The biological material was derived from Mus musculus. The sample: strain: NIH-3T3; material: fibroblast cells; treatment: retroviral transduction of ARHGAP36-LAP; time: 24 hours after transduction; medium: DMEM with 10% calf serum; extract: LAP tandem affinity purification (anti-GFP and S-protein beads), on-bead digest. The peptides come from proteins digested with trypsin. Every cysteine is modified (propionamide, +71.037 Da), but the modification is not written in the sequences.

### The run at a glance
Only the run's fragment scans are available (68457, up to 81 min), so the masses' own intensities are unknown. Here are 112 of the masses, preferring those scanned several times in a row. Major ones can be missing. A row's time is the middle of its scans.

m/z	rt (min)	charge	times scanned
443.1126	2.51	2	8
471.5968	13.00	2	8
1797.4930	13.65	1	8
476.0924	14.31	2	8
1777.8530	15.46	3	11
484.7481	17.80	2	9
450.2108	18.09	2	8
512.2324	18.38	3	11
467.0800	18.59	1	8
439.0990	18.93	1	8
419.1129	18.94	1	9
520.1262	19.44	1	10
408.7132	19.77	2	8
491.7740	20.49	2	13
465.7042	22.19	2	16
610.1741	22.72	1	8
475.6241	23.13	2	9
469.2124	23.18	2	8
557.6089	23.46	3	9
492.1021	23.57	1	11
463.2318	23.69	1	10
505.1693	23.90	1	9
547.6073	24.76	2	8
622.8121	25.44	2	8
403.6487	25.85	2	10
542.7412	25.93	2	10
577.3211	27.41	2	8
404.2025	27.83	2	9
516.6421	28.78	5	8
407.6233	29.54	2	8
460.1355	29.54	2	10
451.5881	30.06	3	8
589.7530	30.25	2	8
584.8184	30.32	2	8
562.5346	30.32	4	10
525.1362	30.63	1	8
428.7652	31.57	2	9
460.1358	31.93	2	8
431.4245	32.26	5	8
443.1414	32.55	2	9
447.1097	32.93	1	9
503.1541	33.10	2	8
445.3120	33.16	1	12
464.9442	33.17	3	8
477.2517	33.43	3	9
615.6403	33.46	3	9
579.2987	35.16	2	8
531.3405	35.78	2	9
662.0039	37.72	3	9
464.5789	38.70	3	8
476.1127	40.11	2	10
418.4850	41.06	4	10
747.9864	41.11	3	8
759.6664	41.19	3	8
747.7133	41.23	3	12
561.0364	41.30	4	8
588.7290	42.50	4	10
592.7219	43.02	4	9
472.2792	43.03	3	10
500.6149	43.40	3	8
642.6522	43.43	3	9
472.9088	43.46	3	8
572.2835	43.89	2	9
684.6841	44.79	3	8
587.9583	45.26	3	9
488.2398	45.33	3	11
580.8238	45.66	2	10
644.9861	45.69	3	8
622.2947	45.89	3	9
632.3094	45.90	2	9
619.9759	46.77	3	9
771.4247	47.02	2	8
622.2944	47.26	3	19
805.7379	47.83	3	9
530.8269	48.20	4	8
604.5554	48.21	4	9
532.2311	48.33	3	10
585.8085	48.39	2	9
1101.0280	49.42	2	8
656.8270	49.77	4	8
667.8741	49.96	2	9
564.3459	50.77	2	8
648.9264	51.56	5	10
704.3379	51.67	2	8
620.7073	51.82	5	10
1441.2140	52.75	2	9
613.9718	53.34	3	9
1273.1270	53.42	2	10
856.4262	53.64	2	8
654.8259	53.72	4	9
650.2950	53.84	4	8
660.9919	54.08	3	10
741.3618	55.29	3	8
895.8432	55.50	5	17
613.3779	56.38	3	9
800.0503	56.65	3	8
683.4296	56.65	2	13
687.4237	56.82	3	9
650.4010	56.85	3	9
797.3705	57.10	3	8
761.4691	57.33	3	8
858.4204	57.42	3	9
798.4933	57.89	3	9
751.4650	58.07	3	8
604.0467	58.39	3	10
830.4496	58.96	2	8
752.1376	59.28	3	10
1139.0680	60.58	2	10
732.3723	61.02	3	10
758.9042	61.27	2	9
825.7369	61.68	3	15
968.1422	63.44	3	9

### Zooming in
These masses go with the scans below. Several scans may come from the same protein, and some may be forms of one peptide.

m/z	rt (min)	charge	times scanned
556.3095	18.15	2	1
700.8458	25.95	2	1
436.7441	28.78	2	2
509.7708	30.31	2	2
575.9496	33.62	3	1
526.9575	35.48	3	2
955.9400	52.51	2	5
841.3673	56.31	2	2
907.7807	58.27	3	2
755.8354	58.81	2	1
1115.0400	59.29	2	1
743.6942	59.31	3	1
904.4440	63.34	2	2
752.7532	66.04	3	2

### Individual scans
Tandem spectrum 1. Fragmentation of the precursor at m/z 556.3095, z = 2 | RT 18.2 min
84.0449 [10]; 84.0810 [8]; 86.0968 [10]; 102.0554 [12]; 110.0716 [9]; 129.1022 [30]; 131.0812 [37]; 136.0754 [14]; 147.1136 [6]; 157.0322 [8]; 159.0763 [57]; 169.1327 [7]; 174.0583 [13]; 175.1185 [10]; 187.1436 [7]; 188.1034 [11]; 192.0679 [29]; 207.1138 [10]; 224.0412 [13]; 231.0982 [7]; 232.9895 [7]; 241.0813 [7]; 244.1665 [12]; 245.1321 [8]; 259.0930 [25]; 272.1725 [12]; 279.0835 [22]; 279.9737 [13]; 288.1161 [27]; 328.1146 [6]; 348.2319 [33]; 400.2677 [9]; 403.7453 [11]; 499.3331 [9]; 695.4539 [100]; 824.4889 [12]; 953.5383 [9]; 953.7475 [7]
Annotation:
mz,ion
84.04,Imm-E-H2O
84.08,Imm-K-NH3
102.06,Imm-E
129.10,y1-H2O
131.08,a2
147.11,y1
159.08,b2
231.10,internal EE-CO
241.08,internal EE-H2O
244.17,y2
259.09,internal EE
288.12,b3
348.23,y6(2+)
400.27,y3
403.75,y7-H2O(2+)
499.33,y4
695.45,y6
824.49,y7
953.54,y8
Rank 1: SAEEPVVRPK, confident, 99%

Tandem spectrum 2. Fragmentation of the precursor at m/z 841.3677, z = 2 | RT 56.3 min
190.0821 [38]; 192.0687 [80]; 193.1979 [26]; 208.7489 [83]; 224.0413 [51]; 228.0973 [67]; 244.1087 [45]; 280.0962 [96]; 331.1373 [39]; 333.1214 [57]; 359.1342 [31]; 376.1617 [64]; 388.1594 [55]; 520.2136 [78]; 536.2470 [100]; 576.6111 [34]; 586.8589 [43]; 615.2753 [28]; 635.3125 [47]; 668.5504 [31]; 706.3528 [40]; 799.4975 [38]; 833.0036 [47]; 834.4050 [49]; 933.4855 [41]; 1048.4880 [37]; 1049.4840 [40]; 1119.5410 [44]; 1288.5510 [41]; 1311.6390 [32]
Annotation:
mz,ion
190.08,y2
331.14,internal SGW
333.12,b3
359.13,y3-NH3
376.16,y3
388.16,internal SGWG
520.21,y5
1049.48,y9
1288.55,b13-H2O
Rank 1: SCAAAGTECLISGWGN, fairly confident, 90%

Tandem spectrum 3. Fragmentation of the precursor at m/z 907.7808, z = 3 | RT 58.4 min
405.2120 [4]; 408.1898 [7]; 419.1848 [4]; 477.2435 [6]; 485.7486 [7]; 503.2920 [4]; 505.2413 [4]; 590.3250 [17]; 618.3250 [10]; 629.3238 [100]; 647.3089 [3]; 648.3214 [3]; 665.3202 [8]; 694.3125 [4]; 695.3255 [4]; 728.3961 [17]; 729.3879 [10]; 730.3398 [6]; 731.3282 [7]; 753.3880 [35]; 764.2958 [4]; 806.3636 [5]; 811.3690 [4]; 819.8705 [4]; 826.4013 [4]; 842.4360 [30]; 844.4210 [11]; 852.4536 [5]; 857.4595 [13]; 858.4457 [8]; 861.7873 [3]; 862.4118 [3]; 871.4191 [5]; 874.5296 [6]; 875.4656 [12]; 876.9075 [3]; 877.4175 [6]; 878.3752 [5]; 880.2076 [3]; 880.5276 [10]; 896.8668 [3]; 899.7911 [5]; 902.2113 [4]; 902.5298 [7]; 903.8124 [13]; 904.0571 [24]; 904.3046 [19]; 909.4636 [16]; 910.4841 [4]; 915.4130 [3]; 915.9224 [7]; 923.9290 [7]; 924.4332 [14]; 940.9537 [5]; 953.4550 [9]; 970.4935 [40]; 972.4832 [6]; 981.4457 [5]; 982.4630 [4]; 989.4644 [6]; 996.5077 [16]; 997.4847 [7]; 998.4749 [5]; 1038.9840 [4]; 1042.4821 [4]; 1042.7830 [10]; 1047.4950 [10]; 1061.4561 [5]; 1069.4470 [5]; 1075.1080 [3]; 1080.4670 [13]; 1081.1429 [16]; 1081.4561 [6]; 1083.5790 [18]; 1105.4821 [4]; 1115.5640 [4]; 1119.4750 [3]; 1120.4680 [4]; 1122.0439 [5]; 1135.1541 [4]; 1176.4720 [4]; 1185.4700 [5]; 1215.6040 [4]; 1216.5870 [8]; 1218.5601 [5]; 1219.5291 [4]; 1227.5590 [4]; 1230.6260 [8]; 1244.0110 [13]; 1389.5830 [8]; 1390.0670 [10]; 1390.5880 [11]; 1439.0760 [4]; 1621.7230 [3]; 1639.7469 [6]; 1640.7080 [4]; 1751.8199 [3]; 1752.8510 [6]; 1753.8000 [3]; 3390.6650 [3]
Annotation:
mz,ion
408.19,internal PYF
419.18,y3
477.24,y8-NH3(2+)
485.75,y8(2+)
505.24,internal PYFP
618.33,internal PYFPI
629.32,y5
647.31,b5-H2O
665.32,b5
728.40,y6
753.39,y12(2+)
764.30,internal PEDCTF
811.37,b13-NH3(2+)
819.87,b13(2+)
842.44,y7
857.46,b7-H2O
858.45,b7-NH3
875.47,b7
915.41,y15-NH3(2+)
915.92,y15-NH3(2+) 13C
923.93,y15(2+)
924.43,y15(2+) 13C
953.46,y8-NH3
970.49,y8
997.48,b16(2+)
1083.58,y9
1216.59,b10
1230.63,y10
1621.72,b13-NH3
1751.82,b14
Rank 1: EKPYFPIPEDCTFIQNVPLEDR, fairly confident, 90%

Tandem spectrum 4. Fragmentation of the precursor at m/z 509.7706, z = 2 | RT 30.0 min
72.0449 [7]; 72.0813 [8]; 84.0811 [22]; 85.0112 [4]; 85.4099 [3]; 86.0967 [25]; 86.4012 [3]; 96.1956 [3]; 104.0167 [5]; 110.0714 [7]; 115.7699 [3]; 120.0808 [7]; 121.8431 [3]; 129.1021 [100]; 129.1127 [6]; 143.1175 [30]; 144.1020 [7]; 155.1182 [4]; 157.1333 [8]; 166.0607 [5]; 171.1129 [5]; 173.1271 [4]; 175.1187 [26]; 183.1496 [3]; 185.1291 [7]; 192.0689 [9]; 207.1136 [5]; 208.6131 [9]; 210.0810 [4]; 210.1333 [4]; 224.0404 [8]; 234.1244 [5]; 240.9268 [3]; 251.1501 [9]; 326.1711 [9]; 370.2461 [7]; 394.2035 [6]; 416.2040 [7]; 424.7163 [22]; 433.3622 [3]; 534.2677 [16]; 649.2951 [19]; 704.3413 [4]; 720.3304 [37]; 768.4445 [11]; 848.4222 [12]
Annotation:
mz,ion
84.08,Imm-K-NH3
86.10,Imm-L/I
129.11,Imm-R
143.12,a2
171.11,b2
175.12,y1
370.25,b4
416.20,y7-NH3(2+)
424.72,y7(2+)
534.27,y4
649.30,y5
720.33,y6
848.42,y7
Rank 1: GLKADLMDR, confident, 99%

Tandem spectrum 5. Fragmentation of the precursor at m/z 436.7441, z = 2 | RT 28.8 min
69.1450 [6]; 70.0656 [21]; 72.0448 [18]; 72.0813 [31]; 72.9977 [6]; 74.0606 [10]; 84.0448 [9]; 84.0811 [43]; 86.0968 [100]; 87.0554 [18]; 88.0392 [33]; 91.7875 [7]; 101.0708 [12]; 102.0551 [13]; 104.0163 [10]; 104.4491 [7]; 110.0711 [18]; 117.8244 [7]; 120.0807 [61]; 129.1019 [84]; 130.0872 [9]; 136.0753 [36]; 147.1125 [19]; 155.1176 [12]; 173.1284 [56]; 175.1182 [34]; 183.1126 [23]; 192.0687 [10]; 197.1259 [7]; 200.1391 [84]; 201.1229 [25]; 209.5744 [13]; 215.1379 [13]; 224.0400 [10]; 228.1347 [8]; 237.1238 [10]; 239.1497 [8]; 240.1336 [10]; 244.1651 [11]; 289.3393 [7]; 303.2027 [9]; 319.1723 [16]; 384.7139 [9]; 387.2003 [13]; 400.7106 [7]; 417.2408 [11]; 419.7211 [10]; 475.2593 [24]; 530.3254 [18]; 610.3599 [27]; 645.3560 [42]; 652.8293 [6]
Annotation:
mz,ion
72.08,Imm-V
84.08,Imm-K-NH3
86.10,Imm-L/I
87.06,a1
88.04,Imm-D
129.10,y1-H2O
130.09,y1-NH3
147.11,y1
200.14,a2
228.13,b2
303.20,y3
417.24,y4
530.33,y5
645.36,y6
Rank 1: NLDINGVK, fairly confident, 85% / another sequence or form, doubtful, 15%

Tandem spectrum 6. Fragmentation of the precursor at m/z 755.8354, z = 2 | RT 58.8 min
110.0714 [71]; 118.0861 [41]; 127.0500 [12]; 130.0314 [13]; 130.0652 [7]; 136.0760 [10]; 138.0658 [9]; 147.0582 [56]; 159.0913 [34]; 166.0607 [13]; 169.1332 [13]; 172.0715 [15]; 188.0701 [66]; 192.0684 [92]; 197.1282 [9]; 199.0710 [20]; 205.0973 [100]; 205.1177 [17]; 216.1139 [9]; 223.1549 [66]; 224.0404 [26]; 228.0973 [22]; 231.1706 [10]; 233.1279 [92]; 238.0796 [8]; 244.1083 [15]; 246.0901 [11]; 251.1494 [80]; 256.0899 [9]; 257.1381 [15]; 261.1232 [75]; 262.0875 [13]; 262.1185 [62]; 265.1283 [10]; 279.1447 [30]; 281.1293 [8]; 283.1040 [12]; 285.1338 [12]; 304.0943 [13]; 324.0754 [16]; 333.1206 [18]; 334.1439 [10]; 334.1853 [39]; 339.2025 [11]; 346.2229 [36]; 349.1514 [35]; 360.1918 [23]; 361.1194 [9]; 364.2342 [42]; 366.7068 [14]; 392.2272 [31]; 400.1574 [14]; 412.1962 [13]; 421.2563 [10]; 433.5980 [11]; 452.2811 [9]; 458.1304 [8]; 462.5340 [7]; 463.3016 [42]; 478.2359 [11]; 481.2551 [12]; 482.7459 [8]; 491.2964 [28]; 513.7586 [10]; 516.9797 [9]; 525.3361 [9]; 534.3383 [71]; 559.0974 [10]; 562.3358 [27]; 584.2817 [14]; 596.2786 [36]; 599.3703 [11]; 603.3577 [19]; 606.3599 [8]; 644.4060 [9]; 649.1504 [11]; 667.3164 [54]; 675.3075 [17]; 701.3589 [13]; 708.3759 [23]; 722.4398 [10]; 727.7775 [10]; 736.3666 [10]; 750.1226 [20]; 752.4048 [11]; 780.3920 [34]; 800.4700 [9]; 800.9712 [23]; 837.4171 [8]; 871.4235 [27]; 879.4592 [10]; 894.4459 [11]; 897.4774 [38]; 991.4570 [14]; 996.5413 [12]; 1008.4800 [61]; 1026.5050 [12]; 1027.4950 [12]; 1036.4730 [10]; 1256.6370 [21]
Against scan 2, this peptide measures about 171.06 Da lighter. Recurring here: that scan's b3. Moved by the same mass: scan 2's y3 to 205.10 (y1 here), y5 to 349.15 (y3 here).
Annotation:
mz,ion
159.09,Imm-W
205.10,y1
244.11,y2-H2O
262.09,b2
262.12,y2
333.12,b3
349.15,y3
1036.47,y9
Rank 1: SCAAAGTECLISGW, leaning, 75% / another sequence or form, doubtful, 25%

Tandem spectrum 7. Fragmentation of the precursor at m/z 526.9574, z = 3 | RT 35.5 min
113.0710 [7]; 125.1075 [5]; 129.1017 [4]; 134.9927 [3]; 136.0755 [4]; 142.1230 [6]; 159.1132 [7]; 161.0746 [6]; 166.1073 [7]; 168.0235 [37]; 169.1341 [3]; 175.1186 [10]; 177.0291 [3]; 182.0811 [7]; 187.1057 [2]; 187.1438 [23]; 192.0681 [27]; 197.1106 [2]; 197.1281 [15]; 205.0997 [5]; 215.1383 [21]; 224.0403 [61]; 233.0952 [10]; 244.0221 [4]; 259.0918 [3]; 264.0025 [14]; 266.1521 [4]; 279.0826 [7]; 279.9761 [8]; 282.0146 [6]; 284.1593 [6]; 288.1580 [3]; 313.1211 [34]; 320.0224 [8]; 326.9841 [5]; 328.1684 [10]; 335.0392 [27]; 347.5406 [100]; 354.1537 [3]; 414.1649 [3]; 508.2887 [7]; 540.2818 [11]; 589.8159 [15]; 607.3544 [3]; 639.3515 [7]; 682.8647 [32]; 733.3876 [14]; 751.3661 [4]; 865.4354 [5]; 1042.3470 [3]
Annotation:
mz,ion
175.12,y1
187.14,a2
197.13,b2-H2O
215.14,b2
284.16,b3-H2O
540.28,y10(2+)
589.82,y11(2+)
639.35,y12(2+)
682.86,y13(2+)
733.39,y14(2+)
751.37,y7
Rank 1: LTSVVTARPFGTSSR, confident, 99%

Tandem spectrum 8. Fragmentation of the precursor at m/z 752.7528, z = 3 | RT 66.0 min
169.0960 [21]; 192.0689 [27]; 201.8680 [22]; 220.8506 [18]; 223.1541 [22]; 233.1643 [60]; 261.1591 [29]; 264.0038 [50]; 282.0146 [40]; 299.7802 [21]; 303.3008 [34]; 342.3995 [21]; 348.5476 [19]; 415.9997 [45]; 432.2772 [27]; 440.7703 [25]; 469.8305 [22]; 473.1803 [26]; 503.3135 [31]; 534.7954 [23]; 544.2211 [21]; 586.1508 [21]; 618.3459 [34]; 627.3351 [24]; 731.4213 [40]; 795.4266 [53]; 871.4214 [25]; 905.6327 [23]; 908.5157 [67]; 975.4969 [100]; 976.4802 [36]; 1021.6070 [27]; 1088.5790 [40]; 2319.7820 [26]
Annotation:
mz,ion
432.28,y4
503.31,y5
618.35,y6
627.34,b6
731.42,y7
795.43,b8
908.52,b9
975.50,y9
1021.61,b10
1088.58,y10
Rank 1: LAKENAPAIIFIDEIDAIATK, confident, 99%

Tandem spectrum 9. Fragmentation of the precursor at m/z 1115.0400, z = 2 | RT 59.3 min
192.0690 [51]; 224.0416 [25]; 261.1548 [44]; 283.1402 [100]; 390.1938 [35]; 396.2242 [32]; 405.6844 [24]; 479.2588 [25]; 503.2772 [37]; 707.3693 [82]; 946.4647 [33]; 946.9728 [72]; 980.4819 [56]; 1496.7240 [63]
Annotation:
mz,ion
261.15,y3
283.14,internal PGQ
390.19,y4
396.22,internal PGQI
503.28,y5
707.37,y7
946.46,y18(2+)
946.97,y18(2+) 13C
980.48,y9
1496.72,y14
Rank 1: SSYPGQITGNMICVGFLEGGK, fairly confident, 90%

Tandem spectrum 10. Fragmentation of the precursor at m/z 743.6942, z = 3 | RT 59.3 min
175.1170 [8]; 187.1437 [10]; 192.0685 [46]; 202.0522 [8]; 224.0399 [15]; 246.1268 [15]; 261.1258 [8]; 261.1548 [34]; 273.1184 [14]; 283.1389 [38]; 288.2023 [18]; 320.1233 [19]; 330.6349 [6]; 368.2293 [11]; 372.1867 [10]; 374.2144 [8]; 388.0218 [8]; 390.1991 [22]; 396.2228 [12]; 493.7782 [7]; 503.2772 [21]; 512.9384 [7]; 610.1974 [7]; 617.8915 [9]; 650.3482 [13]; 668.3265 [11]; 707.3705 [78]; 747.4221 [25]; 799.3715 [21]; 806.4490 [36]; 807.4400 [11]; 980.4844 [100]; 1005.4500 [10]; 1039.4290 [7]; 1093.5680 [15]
The same neutral mass as scan 9, at another charge and at about the same time. The peaks in common include that scan's y3, y4, y5, y7 and y9.
Annotation:
mz,ion
261.15,y3
273.12,internal TGN
283.14,internal PGQ
320.12,b3-H2O
372.19,y4-H2O
390.20,y4
396.22,internal PGQI
503.28,y5
650.35,y6
707.37,y7
980.48,y9
1093.57,y10
Rank 1: SSYPGQITGNMICVGFLEGGK, fairly confident, 90%

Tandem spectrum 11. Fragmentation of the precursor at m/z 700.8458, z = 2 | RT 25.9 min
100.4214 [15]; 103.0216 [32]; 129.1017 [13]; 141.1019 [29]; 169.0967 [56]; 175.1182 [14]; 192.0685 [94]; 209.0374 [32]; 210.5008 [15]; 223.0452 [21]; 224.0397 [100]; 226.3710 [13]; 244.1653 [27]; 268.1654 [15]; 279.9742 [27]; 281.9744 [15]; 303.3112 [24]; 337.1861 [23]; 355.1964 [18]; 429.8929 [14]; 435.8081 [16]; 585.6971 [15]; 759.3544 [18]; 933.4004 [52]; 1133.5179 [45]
Annotation:
mz,ion
129.10,y1-H2O
141.10,a2
169.10,b2
244.17,y2
268.17,b3
337.19,b4-H2O
355.20,b4
759.35,y8
933.40,y9
1133.52,y11
Rank 1: APVSICGGGENTPK, fairly confident, 90%

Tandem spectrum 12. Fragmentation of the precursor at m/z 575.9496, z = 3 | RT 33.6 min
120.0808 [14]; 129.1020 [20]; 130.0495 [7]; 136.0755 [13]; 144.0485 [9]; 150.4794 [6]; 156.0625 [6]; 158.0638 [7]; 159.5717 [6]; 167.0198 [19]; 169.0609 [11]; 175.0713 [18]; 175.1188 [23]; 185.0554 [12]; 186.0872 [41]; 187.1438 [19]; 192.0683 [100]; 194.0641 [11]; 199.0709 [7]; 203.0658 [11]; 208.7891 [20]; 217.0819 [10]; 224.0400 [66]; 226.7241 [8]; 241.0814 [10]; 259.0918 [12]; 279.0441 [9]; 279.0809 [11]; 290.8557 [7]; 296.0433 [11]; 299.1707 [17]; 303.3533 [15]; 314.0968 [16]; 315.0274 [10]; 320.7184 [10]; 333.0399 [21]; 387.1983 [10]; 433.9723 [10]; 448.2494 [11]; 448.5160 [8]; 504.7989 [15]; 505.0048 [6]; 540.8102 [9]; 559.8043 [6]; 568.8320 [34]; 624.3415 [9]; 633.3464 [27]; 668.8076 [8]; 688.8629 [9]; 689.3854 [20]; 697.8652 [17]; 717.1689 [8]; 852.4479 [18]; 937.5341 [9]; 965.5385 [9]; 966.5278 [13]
Annotation:
mz,ion
175.07,a2
175.12,y1
185.06,b2-H2O
186.09,internal GAG
203.07,b2
314.10,b3-H2O
320.72,y5(2+)
504.80,y9(2+)
568.83,y11(2+)
624.34,y12-H2O(2+)
633.35,y12(2+)
688.86,y13-H2O(2+)
697.87,y13(2+)
Rank 1: DSEEEGAGPVDRLPVR, fairly confident, 90%

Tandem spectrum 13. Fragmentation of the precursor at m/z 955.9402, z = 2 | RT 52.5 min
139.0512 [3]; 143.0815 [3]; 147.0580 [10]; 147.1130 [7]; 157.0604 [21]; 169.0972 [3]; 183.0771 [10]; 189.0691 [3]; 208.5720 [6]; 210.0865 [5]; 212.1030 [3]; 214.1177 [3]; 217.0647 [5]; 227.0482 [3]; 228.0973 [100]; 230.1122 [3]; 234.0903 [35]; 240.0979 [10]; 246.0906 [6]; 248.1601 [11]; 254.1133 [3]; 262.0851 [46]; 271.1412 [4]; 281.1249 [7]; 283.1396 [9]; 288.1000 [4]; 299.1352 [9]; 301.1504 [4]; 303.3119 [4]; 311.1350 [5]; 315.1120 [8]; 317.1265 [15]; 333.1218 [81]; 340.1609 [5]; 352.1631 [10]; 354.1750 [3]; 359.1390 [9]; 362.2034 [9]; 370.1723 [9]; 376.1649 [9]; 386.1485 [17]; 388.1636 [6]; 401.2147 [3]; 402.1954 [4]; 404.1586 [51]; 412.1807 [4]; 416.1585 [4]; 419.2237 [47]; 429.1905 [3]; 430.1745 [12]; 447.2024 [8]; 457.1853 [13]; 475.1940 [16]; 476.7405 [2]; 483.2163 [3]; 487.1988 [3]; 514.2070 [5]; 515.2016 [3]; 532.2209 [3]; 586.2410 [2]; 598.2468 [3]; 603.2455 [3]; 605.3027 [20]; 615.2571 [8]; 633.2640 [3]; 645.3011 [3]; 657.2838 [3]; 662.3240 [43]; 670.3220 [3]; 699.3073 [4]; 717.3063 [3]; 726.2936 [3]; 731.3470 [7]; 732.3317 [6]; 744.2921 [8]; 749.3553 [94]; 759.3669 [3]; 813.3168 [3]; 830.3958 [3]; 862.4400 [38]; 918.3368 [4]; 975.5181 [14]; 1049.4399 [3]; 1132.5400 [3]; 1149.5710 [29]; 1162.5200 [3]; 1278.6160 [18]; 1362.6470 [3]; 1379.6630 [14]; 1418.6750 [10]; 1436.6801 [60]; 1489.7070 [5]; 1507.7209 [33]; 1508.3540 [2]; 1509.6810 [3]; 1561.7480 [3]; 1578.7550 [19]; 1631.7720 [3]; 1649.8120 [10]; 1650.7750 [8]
Compared with scan 2, the neutral mass is about 229.14 Da heavier. The peaks in common include that scan's b3. Moved by the same mass: scan 2's y2 to 419.22 (y4 here), y3 to 605.30 (y5 here), y5 to 749.36 (y7 here), y9 to 1278.62 (y11 here).
Annotation:
mz,ion
143.08,internal AA
147.11,y1
212.10,internal AGT-H2O
214.12,internal AAA
230.11,internal AGT
234.09,a2
246.09,internal CA
248.16,y2
262.09,b2
271.14,internal AAAG
301.15,internal AAGT
315.11,b3-H2O
317.13,internal CAA
333.12,b3
362.20,y3
376.16,a4
386.15,b4-H2O
388.16,internal CAAA
401.21,y4-H2O
402.20,y4-NH3
404.16,b4
419.22,y4
447.20,a5
457.19,b5-H2O
475.19,b5
514.21,b6-H2O
532.22,b6
605.30,y5
615.26,b7-H2O
633.26,b7
645.30,y6-NH3
662.32,y6
731.35,y7-H2O
732.33,y7-NH3
744.29,b8-H2O
749.36,y7
862.44,y8
918.34,b9-H2O
975.52,y9
1049.44,b10
1132.54,y10-NH3
1149.57,y10
1162.52,b11
1278.62,y11
1379.66,y12
1418.68,y13-H2O
1436.68,y13
1489.71,y14-H2O
1507.72,y14
1578.76,y15
1631.77,y16-H2O
Rank 1: SCAAAGTECLISGWGNTK, confident, 99%

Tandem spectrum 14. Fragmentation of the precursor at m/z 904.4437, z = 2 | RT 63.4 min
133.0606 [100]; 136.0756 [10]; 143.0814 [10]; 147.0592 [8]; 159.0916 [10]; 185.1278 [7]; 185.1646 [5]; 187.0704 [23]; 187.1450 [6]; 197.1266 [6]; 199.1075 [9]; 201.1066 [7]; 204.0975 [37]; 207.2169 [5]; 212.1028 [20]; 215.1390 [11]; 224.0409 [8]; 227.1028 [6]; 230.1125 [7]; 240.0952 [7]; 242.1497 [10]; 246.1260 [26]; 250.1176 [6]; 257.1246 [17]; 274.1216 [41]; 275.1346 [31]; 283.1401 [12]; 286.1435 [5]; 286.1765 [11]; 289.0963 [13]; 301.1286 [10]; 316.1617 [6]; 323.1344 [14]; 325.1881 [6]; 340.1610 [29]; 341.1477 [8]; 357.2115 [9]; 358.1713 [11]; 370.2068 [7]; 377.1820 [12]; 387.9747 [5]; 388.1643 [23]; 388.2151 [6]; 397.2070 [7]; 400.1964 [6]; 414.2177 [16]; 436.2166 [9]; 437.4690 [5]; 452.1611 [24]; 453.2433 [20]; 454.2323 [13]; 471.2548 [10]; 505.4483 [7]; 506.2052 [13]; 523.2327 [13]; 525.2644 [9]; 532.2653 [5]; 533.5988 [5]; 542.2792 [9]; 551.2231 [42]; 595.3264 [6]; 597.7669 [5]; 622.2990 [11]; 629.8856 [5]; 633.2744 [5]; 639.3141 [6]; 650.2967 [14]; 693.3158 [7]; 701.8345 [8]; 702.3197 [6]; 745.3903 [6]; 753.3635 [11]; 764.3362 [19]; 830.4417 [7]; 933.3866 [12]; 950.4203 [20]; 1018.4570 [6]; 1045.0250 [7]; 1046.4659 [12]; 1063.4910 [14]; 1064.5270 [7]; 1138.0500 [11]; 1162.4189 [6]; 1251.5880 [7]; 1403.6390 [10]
Annotation:
mz,ion
133.06,y1
136.08,Imm-Y
143.08,internal AA
159.09,Imm-W
185.13,internal IA
187.07,y2-NH3
187.15,internal TI-CO
197.13,internal TI-H2O
204.10,y2
212.10,internal QT-H2O
215.14,internal TI
230.11,internal QT
242.15,internal IQ
246.13,a2
257.12,y3-H2O
274.12,b2
275.13,y3
286.18,internal TIA
289.10,internal CN
301.13,internal NW
340.16,internal QQT-H2O
357.21,internal TIAA
358.17,internal QQT
370.21,y4-H2O
377.18,internal NYV
388.16,b3
388.22,y4
400.20,internal VNW
452.16,internal CNY
471.25,y5-H2O
523.23,a4
551.22,b4
622.30,a5
633.27,b5-NH3
650.30,b5
745.39,y7
764.34,b6
933.39,b7-NH3
950.42,b7
1046.47,b8-NH3
1063.49,b8
1403.64,b11-NH3
Rank 1: VCNYVNWIQQTIAAN, confident, 99%

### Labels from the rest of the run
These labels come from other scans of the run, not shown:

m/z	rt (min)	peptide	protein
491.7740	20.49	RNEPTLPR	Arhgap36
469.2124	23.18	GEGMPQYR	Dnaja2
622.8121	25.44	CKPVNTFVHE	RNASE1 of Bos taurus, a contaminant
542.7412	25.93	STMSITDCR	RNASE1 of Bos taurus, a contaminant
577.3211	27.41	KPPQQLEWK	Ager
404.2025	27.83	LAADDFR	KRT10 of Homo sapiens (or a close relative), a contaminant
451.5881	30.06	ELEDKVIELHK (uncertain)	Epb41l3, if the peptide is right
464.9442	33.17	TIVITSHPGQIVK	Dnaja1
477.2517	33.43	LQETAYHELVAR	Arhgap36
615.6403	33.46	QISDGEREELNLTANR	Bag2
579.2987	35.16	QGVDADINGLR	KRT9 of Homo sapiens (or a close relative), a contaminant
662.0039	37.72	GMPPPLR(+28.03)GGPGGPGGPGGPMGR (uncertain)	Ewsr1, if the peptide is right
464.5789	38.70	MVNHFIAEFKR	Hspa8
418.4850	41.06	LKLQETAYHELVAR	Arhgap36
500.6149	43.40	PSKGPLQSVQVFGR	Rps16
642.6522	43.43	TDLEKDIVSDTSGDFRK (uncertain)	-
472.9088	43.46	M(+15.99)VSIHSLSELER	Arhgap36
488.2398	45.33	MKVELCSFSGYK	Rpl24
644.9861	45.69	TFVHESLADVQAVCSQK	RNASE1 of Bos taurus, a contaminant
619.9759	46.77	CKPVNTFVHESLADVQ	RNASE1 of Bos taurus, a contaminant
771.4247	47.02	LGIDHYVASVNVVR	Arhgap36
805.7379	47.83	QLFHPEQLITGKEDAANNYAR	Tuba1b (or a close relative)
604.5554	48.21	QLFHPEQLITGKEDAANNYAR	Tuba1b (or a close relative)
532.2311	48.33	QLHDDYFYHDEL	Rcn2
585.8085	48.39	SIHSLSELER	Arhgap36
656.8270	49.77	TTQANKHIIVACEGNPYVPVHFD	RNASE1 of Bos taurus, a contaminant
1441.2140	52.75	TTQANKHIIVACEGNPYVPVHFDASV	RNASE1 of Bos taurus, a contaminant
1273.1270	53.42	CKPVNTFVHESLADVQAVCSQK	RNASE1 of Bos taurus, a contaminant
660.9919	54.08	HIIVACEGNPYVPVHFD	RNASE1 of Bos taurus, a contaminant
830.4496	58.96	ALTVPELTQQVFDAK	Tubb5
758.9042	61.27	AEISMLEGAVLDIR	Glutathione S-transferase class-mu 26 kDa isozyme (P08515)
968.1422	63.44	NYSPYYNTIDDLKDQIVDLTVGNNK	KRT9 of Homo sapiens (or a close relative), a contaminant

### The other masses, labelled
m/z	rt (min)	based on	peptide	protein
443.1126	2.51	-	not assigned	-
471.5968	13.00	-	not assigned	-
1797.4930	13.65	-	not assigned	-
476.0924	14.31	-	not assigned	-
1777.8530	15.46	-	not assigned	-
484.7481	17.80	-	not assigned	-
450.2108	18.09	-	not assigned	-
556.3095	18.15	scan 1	SAEEPVVRPK	Pja1
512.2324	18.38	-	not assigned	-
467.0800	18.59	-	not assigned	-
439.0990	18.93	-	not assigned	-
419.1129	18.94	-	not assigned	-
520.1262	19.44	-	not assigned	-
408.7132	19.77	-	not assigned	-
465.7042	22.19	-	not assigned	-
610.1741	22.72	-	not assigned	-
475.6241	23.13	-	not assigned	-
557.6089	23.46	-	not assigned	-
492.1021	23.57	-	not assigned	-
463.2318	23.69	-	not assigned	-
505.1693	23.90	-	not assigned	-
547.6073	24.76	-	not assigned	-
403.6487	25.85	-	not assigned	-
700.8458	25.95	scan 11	APVSICGGGENTPK	Pja1
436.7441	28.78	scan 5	NLDINGVK	Sltm
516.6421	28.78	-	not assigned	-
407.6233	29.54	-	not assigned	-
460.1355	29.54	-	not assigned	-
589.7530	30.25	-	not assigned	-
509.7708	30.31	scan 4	GLKADLMDR	Hnrnpu
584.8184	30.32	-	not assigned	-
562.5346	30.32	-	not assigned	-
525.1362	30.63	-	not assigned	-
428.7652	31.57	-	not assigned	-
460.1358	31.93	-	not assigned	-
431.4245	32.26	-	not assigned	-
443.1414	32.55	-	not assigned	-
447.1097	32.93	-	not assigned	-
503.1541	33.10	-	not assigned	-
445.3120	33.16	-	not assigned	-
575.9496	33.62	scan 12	DSEEEGAGPVDRLPVR	Pja1
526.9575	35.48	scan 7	LTSVVTARPFGTSSR	Lmo7
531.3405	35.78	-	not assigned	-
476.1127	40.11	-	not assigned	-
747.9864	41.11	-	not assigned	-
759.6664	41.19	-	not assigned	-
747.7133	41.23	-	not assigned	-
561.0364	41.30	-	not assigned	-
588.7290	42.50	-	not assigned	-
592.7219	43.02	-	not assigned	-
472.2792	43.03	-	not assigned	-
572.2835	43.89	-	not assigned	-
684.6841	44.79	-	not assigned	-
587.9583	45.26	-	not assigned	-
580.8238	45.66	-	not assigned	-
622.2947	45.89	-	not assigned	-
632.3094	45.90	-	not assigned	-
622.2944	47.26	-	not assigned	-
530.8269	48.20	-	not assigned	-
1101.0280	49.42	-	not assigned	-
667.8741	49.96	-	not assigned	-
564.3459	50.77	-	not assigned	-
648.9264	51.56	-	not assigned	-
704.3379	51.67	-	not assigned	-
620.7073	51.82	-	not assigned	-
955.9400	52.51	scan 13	SCAAAGTECLISGWGNTK	Trypsin (P00761) of Sus scrofa, a contaminant
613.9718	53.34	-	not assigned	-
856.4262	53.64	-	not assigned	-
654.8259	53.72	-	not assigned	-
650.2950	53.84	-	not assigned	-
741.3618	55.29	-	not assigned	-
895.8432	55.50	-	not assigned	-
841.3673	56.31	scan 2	SCAAAGTECLISGWGN	Trypsin (P00761) of Sus scrofa, a contaminant
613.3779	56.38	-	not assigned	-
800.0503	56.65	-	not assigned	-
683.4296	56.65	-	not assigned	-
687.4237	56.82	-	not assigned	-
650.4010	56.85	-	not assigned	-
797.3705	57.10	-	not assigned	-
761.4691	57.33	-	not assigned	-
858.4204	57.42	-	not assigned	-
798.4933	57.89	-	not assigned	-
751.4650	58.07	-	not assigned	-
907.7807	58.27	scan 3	EKPYFPIPEDCTFIQNVPLEDR	Hnrnpu
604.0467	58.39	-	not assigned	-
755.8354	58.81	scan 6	SCAAAGTECLISGW (uncertain)	Trypsin (P00761) of Sus scrofa, a contaminant, if the peptide is right
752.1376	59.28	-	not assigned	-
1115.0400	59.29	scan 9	SSYPGQITGNMICVGFLEGGK	Trypsin (P00761) of Sus scrofa, a contaminant
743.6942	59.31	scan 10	SSYPGQITGNMICVGFLEGGK	Trypsin (P00761) of Sus scrofa, a contaminant
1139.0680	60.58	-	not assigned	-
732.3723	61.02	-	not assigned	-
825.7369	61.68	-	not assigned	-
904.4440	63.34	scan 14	VCNYVNWIQQTIAAN	Trypsin (P00761) of Sus scrofa, a contaminant
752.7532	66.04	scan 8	LAKENAPAIIFIDEIDAIATK	Psmc4

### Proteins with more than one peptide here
- Scans 1, 11 and 12: 3 peptides of E3 ubiquitin-protein ligase Praja-1 (Pja1, O55176). These scans cover residues 87-102 and 190-213 of its 578 residues.
- Scans 2, 9, 10, 13 and 14: 4 peptides of Trypsin (P00761, Sus scrofa), a common contaminant. These scans cover residues 116-133, 158-178 and 217-231 of its 231 residues. Scan 6 may belong here too.
- Scans 3 and 4: 2 peptides of Heterogeneous nuclear ribonucleoprotein U (Hnrnpu, Q8VEK3). These scans cover residues 29-37 and 439-460 of its 800 residues.